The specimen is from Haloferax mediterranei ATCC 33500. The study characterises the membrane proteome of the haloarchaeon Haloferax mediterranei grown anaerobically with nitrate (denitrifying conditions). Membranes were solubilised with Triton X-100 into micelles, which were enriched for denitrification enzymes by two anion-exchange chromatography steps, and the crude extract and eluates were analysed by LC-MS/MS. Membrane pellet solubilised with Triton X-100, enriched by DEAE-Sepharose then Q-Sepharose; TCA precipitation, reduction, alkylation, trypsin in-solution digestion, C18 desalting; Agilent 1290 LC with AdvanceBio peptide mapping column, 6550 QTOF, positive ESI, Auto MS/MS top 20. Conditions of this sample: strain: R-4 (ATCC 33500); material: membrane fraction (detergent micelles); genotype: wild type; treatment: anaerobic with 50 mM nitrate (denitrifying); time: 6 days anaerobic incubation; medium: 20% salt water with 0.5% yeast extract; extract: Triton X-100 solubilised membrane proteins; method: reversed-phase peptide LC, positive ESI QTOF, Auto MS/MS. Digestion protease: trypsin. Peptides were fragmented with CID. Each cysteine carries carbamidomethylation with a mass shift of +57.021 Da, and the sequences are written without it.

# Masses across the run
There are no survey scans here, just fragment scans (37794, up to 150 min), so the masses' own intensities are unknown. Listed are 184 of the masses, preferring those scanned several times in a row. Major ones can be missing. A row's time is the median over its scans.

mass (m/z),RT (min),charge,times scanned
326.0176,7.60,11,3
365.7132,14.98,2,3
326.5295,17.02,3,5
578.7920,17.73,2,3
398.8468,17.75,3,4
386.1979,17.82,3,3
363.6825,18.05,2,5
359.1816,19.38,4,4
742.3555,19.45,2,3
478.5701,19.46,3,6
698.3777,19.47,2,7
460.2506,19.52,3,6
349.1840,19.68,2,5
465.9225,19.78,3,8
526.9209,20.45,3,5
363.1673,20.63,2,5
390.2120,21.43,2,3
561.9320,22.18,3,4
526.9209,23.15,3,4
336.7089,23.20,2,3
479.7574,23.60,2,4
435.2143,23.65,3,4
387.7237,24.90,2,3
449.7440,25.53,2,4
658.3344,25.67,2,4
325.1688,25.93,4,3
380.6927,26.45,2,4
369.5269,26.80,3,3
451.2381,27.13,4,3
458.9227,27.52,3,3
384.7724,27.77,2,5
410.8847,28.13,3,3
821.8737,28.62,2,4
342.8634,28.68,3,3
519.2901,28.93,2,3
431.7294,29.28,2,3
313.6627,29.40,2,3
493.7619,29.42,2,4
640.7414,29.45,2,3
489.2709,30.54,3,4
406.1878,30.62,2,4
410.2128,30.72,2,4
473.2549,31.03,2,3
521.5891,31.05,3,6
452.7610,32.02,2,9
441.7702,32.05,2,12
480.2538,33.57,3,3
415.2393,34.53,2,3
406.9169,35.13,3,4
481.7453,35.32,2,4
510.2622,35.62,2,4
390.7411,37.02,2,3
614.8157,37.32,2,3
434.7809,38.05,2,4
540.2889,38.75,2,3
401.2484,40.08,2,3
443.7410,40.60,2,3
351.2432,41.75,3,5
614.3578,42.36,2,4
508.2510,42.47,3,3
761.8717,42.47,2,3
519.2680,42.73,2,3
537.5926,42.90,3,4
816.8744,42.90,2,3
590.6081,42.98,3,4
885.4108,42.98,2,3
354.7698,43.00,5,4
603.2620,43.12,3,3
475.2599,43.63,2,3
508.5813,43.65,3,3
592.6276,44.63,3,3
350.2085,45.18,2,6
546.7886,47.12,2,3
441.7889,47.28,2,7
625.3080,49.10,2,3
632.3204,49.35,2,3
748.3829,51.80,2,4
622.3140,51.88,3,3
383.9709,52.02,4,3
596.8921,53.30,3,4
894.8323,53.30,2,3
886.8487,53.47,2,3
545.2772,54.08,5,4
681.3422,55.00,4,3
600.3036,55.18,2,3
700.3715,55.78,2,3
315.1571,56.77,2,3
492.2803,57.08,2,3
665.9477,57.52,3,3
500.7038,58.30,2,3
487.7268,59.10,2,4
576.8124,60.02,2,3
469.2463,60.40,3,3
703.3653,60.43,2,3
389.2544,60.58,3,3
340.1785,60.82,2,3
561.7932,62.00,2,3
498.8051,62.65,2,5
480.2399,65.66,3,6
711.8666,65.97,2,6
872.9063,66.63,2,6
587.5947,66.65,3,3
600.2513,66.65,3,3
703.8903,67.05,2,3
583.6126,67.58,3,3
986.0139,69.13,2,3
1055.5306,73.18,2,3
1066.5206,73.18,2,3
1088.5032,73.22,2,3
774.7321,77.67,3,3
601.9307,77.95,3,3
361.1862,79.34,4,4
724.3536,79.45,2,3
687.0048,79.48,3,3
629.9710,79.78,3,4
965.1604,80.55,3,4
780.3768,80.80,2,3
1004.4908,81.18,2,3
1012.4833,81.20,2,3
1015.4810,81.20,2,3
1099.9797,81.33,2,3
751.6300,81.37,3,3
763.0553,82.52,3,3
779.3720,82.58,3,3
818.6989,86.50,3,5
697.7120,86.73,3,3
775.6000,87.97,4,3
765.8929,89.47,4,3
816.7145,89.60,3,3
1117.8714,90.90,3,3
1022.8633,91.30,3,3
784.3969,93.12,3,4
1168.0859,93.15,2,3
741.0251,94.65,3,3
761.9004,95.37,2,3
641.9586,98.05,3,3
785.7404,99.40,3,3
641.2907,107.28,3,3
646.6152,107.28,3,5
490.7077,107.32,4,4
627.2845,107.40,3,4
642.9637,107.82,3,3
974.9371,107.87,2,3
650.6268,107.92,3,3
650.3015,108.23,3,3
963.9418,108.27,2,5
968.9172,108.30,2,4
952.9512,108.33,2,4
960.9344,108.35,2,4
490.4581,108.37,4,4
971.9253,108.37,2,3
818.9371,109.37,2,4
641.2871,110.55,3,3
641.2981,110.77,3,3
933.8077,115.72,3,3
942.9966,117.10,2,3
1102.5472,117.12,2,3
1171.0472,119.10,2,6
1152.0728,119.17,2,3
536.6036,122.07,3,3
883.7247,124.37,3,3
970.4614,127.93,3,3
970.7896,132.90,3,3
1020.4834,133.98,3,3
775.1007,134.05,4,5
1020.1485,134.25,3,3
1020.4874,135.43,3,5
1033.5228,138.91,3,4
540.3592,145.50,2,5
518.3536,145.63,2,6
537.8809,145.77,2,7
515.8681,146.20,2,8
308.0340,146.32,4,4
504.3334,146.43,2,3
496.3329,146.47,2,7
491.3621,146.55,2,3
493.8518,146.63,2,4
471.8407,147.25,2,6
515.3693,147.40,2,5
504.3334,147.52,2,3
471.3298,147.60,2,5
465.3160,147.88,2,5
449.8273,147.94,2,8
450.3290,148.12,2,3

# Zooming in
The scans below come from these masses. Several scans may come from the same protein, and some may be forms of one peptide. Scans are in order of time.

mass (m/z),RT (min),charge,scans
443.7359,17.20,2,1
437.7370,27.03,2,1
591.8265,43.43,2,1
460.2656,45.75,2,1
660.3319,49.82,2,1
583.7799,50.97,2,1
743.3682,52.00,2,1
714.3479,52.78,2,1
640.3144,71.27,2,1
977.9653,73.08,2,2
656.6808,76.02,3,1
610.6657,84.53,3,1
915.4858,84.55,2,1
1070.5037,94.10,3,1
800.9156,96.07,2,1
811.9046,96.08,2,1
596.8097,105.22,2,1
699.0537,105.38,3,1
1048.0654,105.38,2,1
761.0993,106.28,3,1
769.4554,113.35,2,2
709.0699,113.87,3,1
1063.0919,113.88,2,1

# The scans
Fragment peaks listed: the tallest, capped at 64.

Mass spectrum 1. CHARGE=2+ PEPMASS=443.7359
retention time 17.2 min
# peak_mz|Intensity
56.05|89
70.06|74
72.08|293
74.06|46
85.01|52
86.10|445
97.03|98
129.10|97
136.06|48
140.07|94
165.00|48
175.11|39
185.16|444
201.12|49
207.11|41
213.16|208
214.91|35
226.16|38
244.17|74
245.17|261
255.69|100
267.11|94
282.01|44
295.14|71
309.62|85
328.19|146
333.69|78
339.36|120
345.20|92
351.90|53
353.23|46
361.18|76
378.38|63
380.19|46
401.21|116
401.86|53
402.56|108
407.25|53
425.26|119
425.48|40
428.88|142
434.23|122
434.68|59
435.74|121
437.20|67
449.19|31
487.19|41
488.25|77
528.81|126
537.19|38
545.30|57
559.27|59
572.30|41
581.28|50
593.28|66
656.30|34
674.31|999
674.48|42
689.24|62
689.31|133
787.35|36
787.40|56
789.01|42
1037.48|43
Plausible peptides: {"VIDASPER": "high"}
Protein: Activator of Hsp90 ATPase homologue 1/2-like C-terminal domain-containing protein (HFX_5202, I3R9X6)
Fragment assignments:
  70.06 immonium P
  72.08 immonium V
  86.10 immonium L/I
  185.16 a2
  213.16 b2
  328.19 b3
  401.21 y3
  488.25 y4
  559.27 y5
  656.30 y6-H2O
  674.31 y6
  787.40 y7

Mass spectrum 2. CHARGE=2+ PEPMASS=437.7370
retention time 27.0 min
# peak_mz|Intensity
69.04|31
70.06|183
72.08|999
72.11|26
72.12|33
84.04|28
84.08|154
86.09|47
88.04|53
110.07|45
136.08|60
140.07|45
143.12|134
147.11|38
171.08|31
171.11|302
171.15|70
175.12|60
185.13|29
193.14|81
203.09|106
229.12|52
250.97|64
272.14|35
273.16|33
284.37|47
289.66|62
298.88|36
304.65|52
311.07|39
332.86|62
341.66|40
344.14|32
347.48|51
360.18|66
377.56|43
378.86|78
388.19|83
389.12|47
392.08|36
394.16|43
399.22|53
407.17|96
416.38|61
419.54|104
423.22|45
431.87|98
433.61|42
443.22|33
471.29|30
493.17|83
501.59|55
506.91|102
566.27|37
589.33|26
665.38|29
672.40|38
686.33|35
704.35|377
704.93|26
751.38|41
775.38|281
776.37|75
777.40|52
Plausible peptides: {"VADLDVDK": "medium"}
Protein: HGPRTase-like protein (apt3, I3R6X3), if the peptide is right
Fragment assignments:
  72.08 immonium V
  84.08 immonium K-NH3
  86.09 immonium L/I
  88.04 immonium D
  143.12 a2
  171.11 b2
  229.12 int(DL)
  344.14 int(DLD)
  399.22 b4
  443.22 int(DLDV)
  589.33 y5
  686.33 y6-H2O
  704.35 y6
  775.38 y7

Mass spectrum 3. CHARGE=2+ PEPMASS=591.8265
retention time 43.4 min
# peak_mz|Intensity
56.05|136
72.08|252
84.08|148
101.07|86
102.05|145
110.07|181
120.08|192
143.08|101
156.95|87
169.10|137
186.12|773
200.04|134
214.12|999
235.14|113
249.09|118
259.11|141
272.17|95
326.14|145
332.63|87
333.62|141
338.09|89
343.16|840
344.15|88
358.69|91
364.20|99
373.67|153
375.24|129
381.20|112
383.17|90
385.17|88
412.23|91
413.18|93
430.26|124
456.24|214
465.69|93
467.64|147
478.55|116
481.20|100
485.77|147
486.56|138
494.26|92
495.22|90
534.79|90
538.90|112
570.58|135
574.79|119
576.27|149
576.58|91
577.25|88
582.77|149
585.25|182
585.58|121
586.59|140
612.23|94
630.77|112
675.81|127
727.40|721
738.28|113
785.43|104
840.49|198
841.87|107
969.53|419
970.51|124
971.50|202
Plausible peptides: {"NVEIPAEPVSK": "high"}
Protein: CBS domain-containing protein (HFX_0056, I3R0N9)
Fragment assignments:
  72.08 immonium V
  84.08 immonium K-NH3
  102.05 immonium E
  169.10 int(PA)
  186.12 a2
  214.12 b2
  326.14 b3-NH3
  343.16 b3
  364.20 y7++
  412.23 y8-NH3++
  430.26 y4
  456.24 b4
  494.26 int(PAEPV)
  534.79 y10++
  727.40 y7
  840.49 y8
  969.53 y9

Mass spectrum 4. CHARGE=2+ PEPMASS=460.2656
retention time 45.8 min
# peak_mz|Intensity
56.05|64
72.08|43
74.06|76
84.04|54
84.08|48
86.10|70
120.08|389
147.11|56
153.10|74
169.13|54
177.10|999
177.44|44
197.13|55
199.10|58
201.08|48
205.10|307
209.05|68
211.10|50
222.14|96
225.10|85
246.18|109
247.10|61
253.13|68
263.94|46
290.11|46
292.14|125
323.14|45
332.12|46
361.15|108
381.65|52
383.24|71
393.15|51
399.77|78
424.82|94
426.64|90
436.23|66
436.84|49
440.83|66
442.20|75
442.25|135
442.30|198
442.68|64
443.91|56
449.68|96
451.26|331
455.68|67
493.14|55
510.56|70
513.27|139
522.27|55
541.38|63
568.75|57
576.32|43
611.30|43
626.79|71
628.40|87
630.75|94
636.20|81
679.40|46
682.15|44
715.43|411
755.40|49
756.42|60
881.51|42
Plausible peptides: {"GFSSVPVVK": "high"}
Protein: CBS domain-containing protein (HFX_0056, I3R0N9)
Fragment assignments:
  72.08 immonium V
  84.08 immonium K-NH3
  120.08 immonium F
  147.11 y1
  169.13 int(VP-CO)
  177.10 a2
  197.13 int(VP)
  205.10 b2
  246.18 y2
  292.14 b3
  361.15 b4-H2O
  442.30 y4
  451.26 precursor-H2O++
  541.38 y5
  628.40 y6
  715.43 y7
  755.40 b8-H2O

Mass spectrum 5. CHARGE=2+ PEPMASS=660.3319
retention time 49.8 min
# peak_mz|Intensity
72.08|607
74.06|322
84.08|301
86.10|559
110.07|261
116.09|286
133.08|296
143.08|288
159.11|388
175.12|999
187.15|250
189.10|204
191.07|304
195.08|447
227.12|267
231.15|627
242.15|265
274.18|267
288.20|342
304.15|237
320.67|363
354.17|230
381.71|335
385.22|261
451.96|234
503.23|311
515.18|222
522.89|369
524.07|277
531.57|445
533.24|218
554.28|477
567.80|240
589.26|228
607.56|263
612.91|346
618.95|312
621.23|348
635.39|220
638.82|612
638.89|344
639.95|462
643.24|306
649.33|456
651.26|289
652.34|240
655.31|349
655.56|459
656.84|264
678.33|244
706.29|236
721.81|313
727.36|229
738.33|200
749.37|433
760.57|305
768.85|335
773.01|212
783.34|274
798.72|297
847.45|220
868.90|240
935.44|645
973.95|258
Plausible peptides: {"AAAK(carb)DAAQMMIR": "very low"}
Protein: CBS domain-containing protein (HFX_0056, I3R0N9), if the peptide is right
Fragment assignments:
  86.10 immonium L/I
  175.12 y1
  288.20 y2
  385.22 b4
  749.37 y6
  935.44 y8

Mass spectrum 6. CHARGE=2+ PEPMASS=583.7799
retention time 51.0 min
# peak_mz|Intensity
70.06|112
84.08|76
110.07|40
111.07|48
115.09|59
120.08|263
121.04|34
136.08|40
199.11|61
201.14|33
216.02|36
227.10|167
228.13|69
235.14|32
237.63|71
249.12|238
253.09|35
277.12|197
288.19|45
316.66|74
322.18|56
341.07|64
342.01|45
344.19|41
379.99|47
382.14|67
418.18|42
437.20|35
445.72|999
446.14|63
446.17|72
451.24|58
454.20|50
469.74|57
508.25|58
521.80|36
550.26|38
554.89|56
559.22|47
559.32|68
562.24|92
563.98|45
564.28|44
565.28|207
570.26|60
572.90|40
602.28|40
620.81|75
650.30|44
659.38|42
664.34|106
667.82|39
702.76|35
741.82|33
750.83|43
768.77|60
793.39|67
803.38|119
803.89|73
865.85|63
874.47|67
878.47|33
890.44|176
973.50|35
Plausible peptides: {"FEPEVGGEFR": "high"}
Protein: Activator of Hsp90 ATPase homologue 1/2-like C-terminal domain-containing protein (HFX_5202, I3R9X6)
Fragment assignments:
  70.06 immonium P
  120.08 immonium F
  249.12 a2
  277.12 b2
  437.20 y8-NH3++
  445.72 y8++
  451.24 y3
  508.25 y4
  565.28 y5
  602.28 b5
  664.34 y6
  793.39 y7
  890.44 y8

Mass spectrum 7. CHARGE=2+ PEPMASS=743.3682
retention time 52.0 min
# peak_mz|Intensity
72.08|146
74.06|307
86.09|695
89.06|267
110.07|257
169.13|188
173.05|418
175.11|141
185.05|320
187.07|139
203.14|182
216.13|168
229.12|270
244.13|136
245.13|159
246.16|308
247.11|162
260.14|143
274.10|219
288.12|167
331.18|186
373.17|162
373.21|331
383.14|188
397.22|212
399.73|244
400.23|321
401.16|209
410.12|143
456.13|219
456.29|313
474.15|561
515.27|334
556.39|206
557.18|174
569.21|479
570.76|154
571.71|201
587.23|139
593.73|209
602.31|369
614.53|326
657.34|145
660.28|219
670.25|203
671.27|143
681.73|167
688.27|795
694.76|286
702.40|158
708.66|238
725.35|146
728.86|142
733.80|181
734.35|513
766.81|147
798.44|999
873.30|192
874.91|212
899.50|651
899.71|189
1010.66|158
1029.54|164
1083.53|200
Plausible peptides: {"GDIDGETPVGDLAAR": "fairly high"}
Protein: CBS domain-containing protein (HFX_0056, I3R0N9)
Fragment assignments:
  72.08 immonium V
  74.06 immonium T
  86.09 immonium L/I
  173.05 b2
  246.16 y2
  399.73 y8++
  401.16 b4
  569.21 b6-H2O
  587.23 b6
  602.31 y6
  657.34 y13++
  660.28 a7
  688.27 b7
  734.35 precursor-H2O++
  798.44 y8
  899.50 y9

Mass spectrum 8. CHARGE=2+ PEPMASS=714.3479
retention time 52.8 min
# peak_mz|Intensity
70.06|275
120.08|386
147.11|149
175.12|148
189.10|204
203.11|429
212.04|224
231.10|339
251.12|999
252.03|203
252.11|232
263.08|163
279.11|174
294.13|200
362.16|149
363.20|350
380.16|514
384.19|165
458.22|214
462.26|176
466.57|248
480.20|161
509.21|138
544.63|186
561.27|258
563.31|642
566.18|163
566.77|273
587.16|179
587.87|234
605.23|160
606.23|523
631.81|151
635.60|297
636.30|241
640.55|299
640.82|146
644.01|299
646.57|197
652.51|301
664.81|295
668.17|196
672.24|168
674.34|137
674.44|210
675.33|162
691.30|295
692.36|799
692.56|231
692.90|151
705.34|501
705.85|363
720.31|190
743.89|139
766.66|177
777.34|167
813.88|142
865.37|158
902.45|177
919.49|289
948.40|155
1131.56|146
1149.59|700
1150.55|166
Plausible peptides: {"FMTENLETVSTR": "high"}
Protein: CBS domain-containing protein (HFX_0056, I3R0N9)
Fragment assignments:
  120.08 immonium F
  175.12 y1
  231.10 int(TE)
  251.12 a2
  279.11 b2
  362.16 b3-H2O
  363.20 y3
  380.16 b3
  462.26 y4
  509.21 b4
  563.31 y5
  566.77 y10-NH3++
  605.23 b5-H2O
  606.23 b5-NH3
  631.81 y11-H2O++
  640.82 y11++
  674.34 y6-H2O
  675.33 y6-NH3
  692.36 y6
  705.34 precursor-H2O++
  865.37 b7
  902.45 y8-NH3
  919.49 y8
  948.40 b8-H2O
  1131.56 y10-H2O
  1149.59 y10

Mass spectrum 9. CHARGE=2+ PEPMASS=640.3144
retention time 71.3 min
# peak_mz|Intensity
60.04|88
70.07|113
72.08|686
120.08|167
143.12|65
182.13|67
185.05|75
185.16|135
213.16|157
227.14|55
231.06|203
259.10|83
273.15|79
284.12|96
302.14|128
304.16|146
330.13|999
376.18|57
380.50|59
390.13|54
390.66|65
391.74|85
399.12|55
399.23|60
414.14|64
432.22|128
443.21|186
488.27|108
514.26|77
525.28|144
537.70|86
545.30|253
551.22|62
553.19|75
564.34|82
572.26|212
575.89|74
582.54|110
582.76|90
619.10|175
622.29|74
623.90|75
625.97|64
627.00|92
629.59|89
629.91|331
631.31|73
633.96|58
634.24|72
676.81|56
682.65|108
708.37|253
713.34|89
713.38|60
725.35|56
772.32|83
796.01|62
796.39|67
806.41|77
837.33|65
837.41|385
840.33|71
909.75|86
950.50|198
Plausible peptides: {"DDVLEYLQER": "high"}
Protein: CBS domain-containing protein (HFX_0056, I3R0N9)
Fragment assignments:
  72.08 immonium V
  185.16 int(VL-CO)
  213.16 int(VL)
  231.06 b2
  302.14 a3
  304.16 y2
  330.13 b3
  432.22 y3
  443.21 b4
  525.28 y8++
  545.30 y4
  572.26 b5
  708.37 y5
  837.41 y6

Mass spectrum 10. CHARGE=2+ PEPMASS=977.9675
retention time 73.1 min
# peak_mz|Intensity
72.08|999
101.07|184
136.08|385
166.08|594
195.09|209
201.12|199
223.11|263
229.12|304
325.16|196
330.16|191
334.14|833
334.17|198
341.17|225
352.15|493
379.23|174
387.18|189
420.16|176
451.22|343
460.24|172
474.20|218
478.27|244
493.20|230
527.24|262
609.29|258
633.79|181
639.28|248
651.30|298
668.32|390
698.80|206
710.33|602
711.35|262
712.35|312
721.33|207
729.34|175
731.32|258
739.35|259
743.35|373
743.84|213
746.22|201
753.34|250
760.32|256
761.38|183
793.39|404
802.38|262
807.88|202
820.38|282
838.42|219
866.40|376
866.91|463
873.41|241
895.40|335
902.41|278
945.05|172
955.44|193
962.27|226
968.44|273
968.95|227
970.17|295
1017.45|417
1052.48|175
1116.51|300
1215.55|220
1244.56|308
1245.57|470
Plausible peptides: unidentified

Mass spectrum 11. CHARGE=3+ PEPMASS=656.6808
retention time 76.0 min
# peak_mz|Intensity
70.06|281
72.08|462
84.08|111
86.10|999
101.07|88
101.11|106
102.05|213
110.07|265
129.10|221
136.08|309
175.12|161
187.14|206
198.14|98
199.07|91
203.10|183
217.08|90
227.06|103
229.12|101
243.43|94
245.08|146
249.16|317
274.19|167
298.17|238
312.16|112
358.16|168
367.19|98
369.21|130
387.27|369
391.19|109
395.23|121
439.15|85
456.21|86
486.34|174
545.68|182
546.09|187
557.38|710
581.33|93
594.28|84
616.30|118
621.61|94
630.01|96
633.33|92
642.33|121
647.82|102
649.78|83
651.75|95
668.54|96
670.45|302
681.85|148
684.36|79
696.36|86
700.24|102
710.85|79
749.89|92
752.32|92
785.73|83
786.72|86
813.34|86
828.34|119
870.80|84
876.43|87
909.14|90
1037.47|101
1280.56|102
Plausible peptides: {"EDLIKDPDEDQLAVLVR": "high"}
Protein: CBS domain-containing protein (HFX_0056, I3R0N9)
Fragment assignments:
  70.06 immonium P
  72.08 immonium V
  84.08 immonium K-NH3
  86.10 immonium L/I
  101.07 immonium Q
  101.11 immonium K
  102.05 a1
  175.12 y1
  217.08 a2
  227.06 b2-H2O
  229.12 int(DL)
  245.08 b2
  274.19 y2
  358.16 b3
  387.27 y3
  456.21 int(KDPD)
  486.34 y4
  557.38 y5
  581.33 b5-H2O
  649.78 b11++
  670.45 y6
  696.36 b6-H2O
  1037.47 b9-H2O
  1280.56 b11-H2O

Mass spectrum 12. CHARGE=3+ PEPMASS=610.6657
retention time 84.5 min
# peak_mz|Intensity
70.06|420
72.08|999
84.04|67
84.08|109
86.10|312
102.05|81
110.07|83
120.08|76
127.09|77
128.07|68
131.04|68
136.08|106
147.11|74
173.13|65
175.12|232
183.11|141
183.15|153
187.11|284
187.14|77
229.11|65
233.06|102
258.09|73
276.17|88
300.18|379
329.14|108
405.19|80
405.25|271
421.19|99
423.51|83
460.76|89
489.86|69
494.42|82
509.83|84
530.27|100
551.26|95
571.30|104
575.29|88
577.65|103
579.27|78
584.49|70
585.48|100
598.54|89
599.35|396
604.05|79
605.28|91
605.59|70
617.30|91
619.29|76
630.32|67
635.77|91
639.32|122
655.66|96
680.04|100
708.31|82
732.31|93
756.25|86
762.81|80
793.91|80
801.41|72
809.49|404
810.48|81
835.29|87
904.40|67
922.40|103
Plausible peptides: {"DVNTTYVEVPLPVVER": "fairly high"}
Protein: CBS domain-containing protein (HFX_0056, I3R0N9)
Fragment assignments:
  70.06 immonium P
  72.08 immonium V
  86.10 immonium L/I
  102.05 immonium E
  136.08 immonium Y
  175.12 y1
  187.11 a2
  300.18 y5++
  329.14 b3
  405.25 y7++
  599.35 y5
  809.49 y7
  904.40 b8-H2O
  922.40 b8

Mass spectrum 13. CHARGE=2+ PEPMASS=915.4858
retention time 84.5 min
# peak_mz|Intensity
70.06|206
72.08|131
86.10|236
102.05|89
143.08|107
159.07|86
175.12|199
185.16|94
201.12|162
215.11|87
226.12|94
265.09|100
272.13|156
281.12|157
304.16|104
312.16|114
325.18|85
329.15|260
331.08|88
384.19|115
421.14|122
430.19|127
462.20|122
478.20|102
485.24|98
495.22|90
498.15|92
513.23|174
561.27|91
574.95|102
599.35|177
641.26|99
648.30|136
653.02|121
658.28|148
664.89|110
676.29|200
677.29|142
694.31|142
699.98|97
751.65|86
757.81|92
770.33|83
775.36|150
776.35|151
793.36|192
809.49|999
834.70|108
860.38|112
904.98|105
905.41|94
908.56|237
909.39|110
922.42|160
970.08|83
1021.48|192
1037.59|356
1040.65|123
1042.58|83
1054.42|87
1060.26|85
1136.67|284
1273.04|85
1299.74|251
The same neutral mass as scan 12, at another charge and at about the same time. Shared peaks include scan 12's b3, b8, y1, y5 and y7.
Plausible peptides: {"DVNTTYVEVPLPVVER": "high"}
Protein: CBS domain-containing protein (HFX_0056, I3R0N9)
Fragment assignments:
  70.06 immonium P
  72.08 immonium V
  86.10 immonium L/I
  175.12 y1
  215.11 b2
  304.16 y2
  329.15 b3
  430.19 b4
  513.23 b5-H2O
  599.35 y5
  676.29 b6-H2O
  677.29 b6-NH3
  694.31 b6
  775.36 b7-H2O
  776.35 b7-NH3
  793.36 b7
  809.49 y7
  908.56 y8
  922.42 b8
  1021.48 b9
  1037.59 y9
  1136.67 y10
  1299.74 y11

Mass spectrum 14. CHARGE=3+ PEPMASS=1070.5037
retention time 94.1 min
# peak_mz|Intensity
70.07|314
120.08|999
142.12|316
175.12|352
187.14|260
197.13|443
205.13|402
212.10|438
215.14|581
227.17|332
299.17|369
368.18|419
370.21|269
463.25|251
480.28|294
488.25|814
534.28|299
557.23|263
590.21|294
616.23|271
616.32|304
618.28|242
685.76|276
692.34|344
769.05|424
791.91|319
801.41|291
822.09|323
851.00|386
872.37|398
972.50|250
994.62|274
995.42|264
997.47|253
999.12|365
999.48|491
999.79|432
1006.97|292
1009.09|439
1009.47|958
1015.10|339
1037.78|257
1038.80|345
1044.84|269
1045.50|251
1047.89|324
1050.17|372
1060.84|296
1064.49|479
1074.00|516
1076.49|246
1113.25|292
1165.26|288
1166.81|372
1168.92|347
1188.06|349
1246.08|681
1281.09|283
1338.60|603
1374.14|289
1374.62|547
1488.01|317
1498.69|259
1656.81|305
Plausible peptides: {"LTFTADADDIEPNSHTFGGTFLELEPSER": "fairly high"}
Protein: Activator of Hsp90 ATPase homologue 1/2-like C-terminal domain-containing protein (HFX_5202, I3R9X6)
Fragment assignments:
  70.07 immonium P
  120.08 immonium F
  175.12 y1
  187.14 a2
  197.13 b2-H2O
  215.14 b2
  463.25 b4
  488.25 y4
  534.28 b5
  972.50 y8
  999.12 y27+++
  1009.47 y18++
  1045.50 b10-H2O
  1064.49 precursor-H2O+++
  1074.00 y19++
  1188.06 y21++
  1281.09 y23++
  1338.60 y24++
  1374.14 y25++

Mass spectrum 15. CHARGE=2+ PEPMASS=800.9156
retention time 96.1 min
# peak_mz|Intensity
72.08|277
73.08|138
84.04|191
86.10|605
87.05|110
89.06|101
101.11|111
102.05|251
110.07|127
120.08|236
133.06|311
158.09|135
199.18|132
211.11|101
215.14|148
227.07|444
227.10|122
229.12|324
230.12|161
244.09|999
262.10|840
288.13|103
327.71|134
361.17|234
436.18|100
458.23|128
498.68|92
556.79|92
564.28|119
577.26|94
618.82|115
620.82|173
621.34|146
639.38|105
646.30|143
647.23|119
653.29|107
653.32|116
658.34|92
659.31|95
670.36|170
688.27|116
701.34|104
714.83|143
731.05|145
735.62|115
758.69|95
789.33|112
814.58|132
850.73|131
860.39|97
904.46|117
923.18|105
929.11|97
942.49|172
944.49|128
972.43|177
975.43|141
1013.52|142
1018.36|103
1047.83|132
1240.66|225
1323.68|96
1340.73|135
Plausible peptides: {"AGLTDSLGNLANLVEN": "fairly high"}
Protein: Activator of Hsp90 ATPase homologue 1/2-like C-terminal domain-containing protein (HFX_5202, I3R9X6)
Fragment assignments:
  72.08 immonium V
  84.04 immonium E-H2O
  86.10 immonium L/I
  102.05 immonium E
  133.06 y1
  244.09 y2-H2O
  262.10 y2
  361.17 y3
  458.23 b5
  658.34 b7
  942.49 b10
  1013.52 b11
  1240.66 b13

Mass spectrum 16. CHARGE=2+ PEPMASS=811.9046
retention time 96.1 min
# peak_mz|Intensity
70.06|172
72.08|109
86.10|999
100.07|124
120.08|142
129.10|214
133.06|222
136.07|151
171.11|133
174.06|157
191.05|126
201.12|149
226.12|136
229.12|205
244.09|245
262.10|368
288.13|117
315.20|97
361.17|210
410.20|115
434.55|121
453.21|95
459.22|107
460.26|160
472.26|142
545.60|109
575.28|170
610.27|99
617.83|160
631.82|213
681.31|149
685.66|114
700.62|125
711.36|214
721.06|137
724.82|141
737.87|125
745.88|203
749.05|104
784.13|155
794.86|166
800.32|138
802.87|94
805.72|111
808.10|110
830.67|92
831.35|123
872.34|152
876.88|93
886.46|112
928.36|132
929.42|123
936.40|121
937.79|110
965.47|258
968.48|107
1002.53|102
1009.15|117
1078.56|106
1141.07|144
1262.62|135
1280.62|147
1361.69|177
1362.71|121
Plausible peptides: not identified

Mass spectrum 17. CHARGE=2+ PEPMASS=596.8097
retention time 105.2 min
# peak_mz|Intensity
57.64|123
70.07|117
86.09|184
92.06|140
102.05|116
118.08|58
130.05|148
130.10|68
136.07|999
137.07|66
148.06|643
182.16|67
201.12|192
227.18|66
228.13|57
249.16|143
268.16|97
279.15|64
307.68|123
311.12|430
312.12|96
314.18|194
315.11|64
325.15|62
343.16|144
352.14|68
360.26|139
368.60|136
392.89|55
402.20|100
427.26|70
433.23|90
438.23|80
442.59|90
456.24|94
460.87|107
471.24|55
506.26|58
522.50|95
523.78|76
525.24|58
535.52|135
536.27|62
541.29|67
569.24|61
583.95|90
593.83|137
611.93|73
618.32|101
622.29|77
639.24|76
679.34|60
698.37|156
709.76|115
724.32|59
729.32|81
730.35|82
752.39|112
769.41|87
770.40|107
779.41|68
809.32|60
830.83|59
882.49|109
Plausible peptides: {"DINLLEALYE": "high"}
Protein: CBS domain-containing protein (HFX_0056, I3R0N9)
Fragment assignments:
  86.09 immonium L/I
  136.07 immonium Y
  148.06 y1
  201.12 a2
  227.18 int(LL)
  228.13 int(IN)
  311.12 y2
  325.15 b3-H2O
  343.16 b3
  427.26 int(LLEA)
  438.23 b4-H2O
  456.24 b4
  698.37 b6
  752.39 b7-NH3
  769.41 b7
  882.49 b8

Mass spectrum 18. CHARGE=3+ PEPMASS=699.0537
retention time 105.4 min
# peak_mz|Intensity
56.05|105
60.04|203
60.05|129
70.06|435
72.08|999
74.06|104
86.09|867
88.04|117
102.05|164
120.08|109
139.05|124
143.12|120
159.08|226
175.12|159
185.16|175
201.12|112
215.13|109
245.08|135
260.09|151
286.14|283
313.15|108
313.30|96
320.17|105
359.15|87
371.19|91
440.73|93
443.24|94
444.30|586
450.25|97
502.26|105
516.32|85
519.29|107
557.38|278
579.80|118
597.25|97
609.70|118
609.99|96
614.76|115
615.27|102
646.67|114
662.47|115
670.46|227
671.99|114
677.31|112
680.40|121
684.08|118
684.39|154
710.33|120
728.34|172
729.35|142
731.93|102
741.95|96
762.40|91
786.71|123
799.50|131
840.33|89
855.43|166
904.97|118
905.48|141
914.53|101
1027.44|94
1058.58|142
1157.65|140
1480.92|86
Plausible peptides: {"EDIEQIPLVSGDELIGIVR": "high"}
Protein: CBS domain-containing protein (HFX_0056, I3R0N9)
Fragment assignments:
  70.06 immonium P
  72.08 immonium V
  86.09 immonium L/I
  88.04 immonium D
  102.05 a1
  175.12 y1
  245.08 b2
  260.09 int(SGD)
  371.19 int(IEQ)
  444.30 y4
  557.38 y5
  597.25 b5-H2O
  615.27 b5
  670.46 y6
  684.39 y13++
  710.33 b6-H2O
  728.34 b6
  731.93 y14-H2O++
  799.50 y7
  914.53 y8
  1058.58 y10
  1157.65 y11

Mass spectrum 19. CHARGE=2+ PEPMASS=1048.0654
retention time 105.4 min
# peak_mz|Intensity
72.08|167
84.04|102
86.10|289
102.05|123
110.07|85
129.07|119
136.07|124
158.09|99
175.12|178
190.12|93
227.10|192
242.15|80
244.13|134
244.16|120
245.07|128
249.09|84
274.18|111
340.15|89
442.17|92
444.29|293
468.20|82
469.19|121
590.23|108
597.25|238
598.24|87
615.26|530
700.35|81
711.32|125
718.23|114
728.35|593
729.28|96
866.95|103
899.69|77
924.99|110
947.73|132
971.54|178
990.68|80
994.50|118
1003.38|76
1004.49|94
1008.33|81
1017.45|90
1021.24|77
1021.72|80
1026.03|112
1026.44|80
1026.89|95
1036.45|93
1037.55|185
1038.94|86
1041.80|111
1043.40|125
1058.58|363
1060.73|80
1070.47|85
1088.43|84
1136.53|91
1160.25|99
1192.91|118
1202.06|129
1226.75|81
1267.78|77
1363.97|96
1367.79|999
The same neutral mass as scan 18, in a different charge state and at about the same time. Shared peaks include that scan's b5, b6, y1, y4 and y10.
Plausible peptides: {"EDIEQIPLVSGDELIGIVR": "fairly high"}
Protein: CBS domain-containing protein (HFX_0056, I3R0N9)
Fragment assignments:
  72.08 immonium V
  86.10 immonium L/I
  102.05 a1
  158.09 y1-NH3
  175.12 y1
  244.13 int(VSG)
  340.15 b3-H2O
  444.29 y4
  469.19 b4-H2O
  597.25 b5-H2O
  598.24 b5-NH3
  615.26 b5
  700.35 a6
  711.32 b6-NH3
  728.35 b6
  971.54 y9
  1037.55 b9
  1058.58 y10
  1367.79 y13

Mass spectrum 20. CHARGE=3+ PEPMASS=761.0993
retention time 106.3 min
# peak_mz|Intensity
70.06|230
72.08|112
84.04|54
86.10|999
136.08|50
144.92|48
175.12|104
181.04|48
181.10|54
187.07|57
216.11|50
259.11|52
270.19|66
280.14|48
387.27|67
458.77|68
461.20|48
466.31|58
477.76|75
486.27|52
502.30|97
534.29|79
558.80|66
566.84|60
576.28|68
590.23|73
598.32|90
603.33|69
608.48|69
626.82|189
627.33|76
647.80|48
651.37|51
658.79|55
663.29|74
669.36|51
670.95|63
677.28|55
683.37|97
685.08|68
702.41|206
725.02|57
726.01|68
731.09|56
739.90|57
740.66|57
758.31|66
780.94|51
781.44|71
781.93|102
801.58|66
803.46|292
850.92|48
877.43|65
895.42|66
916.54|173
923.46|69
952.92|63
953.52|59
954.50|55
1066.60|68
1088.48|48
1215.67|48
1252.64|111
Plausible peptides: {"RIPVVDGDTIEGIITVTDVIR": "high"}
Protein: CBS domain-containing protein (HFX_0056, I3R0N9)
Fragment assignments:
  70.06 immonium P
  72.08 immonium V
  84.04 immonium E-H2O
  86.10 immonium L/I
  175.12 y1
  270.19 b2
  387.27 y3
  458.77 y8++
  466.31 b4
  502.30 y4
  598.32 b11++
  626.82 b12++
  683.37 b13++
  702.41 y6
  739.90 b14++
  781.44 b15-H2O++
  781.93 b15-NH3++
  803.46 y7
  916.54 y8
  953.52 b9
  1066.60 b10
  1252.64 b12

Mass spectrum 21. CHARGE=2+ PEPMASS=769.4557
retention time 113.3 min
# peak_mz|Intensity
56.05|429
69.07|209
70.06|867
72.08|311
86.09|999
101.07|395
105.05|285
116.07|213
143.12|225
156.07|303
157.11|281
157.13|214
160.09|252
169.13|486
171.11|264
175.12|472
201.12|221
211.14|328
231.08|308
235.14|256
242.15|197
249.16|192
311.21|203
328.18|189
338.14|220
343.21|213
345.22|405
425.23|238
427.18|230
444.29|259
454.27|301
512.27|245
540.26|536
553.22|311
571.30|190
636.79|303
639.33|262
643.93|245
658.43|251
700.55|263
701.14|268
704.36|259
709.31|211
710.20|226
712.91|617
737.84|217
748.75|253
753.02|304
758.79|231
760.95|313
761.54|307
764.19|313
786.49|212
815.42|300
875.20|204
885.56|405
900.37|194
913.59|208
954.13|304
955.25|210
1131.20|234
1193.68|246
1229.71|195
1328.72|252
Plausible peptides: {"LPVDDLVQTLVGLR": "high"}
Protein: glycine--tRNA ligase (glyS, I3R0N8)
Fragment assignments:
  70.06 immonium P
  72.08 immonium V
  86.09 immonium L/I
  101.07 immonium Q
  175.12 y1
  211.14 b2
  328.18 int(DLV)
  345.22 y3
  425.23 b4
  427.18 int(PVDD)
  444.29 y4
  512.27 a5
  540.26 b5
  639.33 int(PVDDLV)
  658.43 y6
  712.91 y13++
  760.95 precursor-NH3++
  786.49 y7
  885.56 y8
  1193.68 b11

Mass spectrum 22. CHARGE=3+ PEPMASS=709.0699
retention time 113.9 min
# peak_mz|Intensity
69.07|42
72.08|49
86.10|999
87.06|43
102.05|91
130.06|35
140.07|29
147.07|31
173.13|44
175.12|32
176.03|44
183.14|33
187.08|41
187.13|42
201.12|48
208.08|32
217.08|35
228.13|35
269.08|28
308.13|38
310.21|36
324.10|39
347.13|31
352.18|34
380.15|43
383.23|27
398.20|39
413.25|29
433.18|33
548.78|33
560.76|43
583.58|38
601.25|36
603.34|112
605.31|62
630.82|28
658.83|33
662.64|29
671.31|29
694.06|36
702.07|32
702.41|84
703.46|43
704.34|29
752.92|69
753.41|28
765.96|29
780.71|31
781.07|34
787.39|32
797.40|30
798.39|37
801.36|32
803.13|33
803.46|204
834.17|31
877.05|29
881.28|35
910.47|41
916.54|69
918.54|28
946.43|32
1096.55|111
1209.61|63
Against scan 20, this peptide measures about 156.09 Da lighter. The peaks in common include that scan's y1, y6, y7 and y8. Shifted by that mass: scan 20's b12 to 1096.55 (b11 here).
Plausible peptides: {"IPVVDGDTIEGIITVTDVIR": "fairly high"}
Protein: CBS domain-containing protein (HFX_0056, I3R0N9)
Fragment assignments:
  72.08 immonium V
  86.10 immonium L/I
  102.05 immonium E
  175.12 y1
  201.12 int(TV)
  217.08 int(DT)
  310.21 b3
  603.34 y5
  702.41 y6
  797.40 b8
  803.46 y7
  916.54 y8
  1096.55 b11
  1209.61 b12

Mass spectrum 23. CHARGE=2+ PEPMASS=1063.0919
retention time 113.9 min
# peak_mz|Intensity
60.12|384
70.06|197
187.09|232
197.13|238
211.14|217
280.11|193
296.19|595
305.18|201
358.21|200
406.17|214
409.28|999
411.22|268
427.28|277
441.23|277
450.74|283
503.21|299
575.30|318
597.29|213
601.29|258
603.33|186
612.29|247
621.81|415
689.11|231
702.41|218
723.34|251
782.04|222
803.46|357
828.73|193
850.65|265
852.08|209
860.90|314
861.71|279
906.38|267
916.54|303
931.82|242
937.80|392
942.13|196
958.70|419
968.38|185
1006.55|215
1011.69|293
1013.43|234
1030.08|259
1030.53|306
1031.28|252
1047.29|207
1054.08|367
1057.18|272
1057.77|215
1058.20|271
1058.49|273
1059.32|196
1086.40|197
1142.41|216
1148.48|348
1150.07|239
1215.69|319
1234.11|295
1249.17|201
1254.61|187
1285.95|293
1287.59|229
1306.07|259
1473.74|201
The same neutral mass as scan 22, at another charge and at about the same time. The peaks in common include scan 22's y5, y6, y7 and y8.
Plausible peptides: {"IPVVDGDTIEGIITVTDVIR": "fairly high"}
Protein: CBS domain-containing protein (HFX_0056, I3R0N9)
Fragment assignments:
  70.06 immonium P
  211.14 b2
  409.28 b4
  603.33 y5
  702.41 y6
  803.46 y7
  916.54 y8
  1006.55 y19++
  1054.08 precursor-H2O++
  1215.69 y11

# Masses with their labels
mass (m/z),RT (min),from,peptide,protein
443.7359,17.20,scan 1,VIDASPER,Activator of Hsp90 ATPase homologue 1/2-like C-terminal domain-containing protein (I3R9X6)
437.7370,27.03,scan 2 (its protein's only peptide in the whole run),VADLDVDK (uncertain),"apt3, if the peptide is right (rests on one peptide)"
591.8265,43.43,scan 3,NVEIPAEPVSK,CBS domain-containing protein (I3R0N9)
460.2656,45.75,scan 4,GFSSVPVVK,CBS domain-containing protein (I3R0N9)
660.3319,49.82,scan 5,AAAK(carb)DAAQMMIR (only a guess),"CBS domain-containing protein (I3R0N9), if the peptide is right"
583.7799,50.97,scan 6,FEPEVGGEFR,Activator of Hsp90 ATPase homologue 1/2-like C-terminal domain-containing protein (I3R9X6)
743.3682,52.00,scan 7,GDIDGETPVGDLAAR,CBS domain-containing protein (I3R0N9)
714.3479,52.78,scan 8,FMTENLETVSTR,CBS domain-containing protein (I3R0N9)
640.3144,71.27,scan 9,DDVLEYLQER,CBS domain-containing protein (I3R0N9)
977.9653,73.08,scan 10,unknown,-
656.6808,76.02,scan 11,EDLIKDPDEDQLAVLVR,CBS domain-containing protein (I3R0N9)
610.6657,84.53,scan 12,DVNTTYVEVPLPVVER,CBS domain-containing protein (I3R0N9)
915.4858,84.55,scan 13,DVNTTYVEVPLPVVER,CBS domain-containing protein (I3R0N9)
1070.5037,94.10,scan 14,LTFTADADDIEPNSHTFGGTFLELEPSER,Activator of Hsp90 ATPase homologue 1/2-like C-terminal domain-containing protein (I3R9X6)
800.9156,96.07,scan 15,AGLTDSLGNLANLVEN,Activator of Hsp90 ATPase homologue 1/2-like C-terminal domain-containing protein (I3R9X6)
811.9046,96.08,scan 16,unknown,-
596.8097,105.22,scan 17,DINLLEALYE,CBS domain-containing protein (I3R0N9)
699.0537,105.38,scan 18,EDIEQIPLVSGDELIGIVR,CBS domain-containing protein (I3R0N9)
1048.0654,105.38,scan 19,EDIEQIPLVSGDELIGIVR,CBS domain-containing protein (I3R0N9)
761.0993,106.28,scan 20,RIPVVDGDTIEGIITVTDVIR,CBS domain-containing protein (I3R0N9)
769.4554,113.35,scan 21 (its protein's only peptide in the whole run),LPVDDLVQTLVGLR,glyS (rests on one peptide)
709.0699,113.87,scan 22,IPVVDGDTIEGIITVTDVIR,CBS domain-containing protein (I3R0N9)
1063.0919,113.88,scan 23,IPVVDGDTIEGIITVTDVIR,CBS domain-containing protein (I3R0N9)

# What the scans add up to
- Scans 1, 6, 14 and 15: 4 peptides of Activator of Hsp90 ATPase homologue 1/2-like C-terminal domain-containing protein (HFX_5202, I3R9X6). These scans cover residues 26-33, 60-98 and 149-164 of its 164 residues.
- Scans 3, 4, 7, 8, 9, 11, 12, 13, 17, 18, 19, 20, 22 and 23: 11 peptides of CBS domain-containing protein (HFX_0056, I3R0N9). These scans cover residues 23-41, 56-72, 97-117, 122-152, 221-243 and 256-284 of its 284 residues. Scan 5 may belong here too.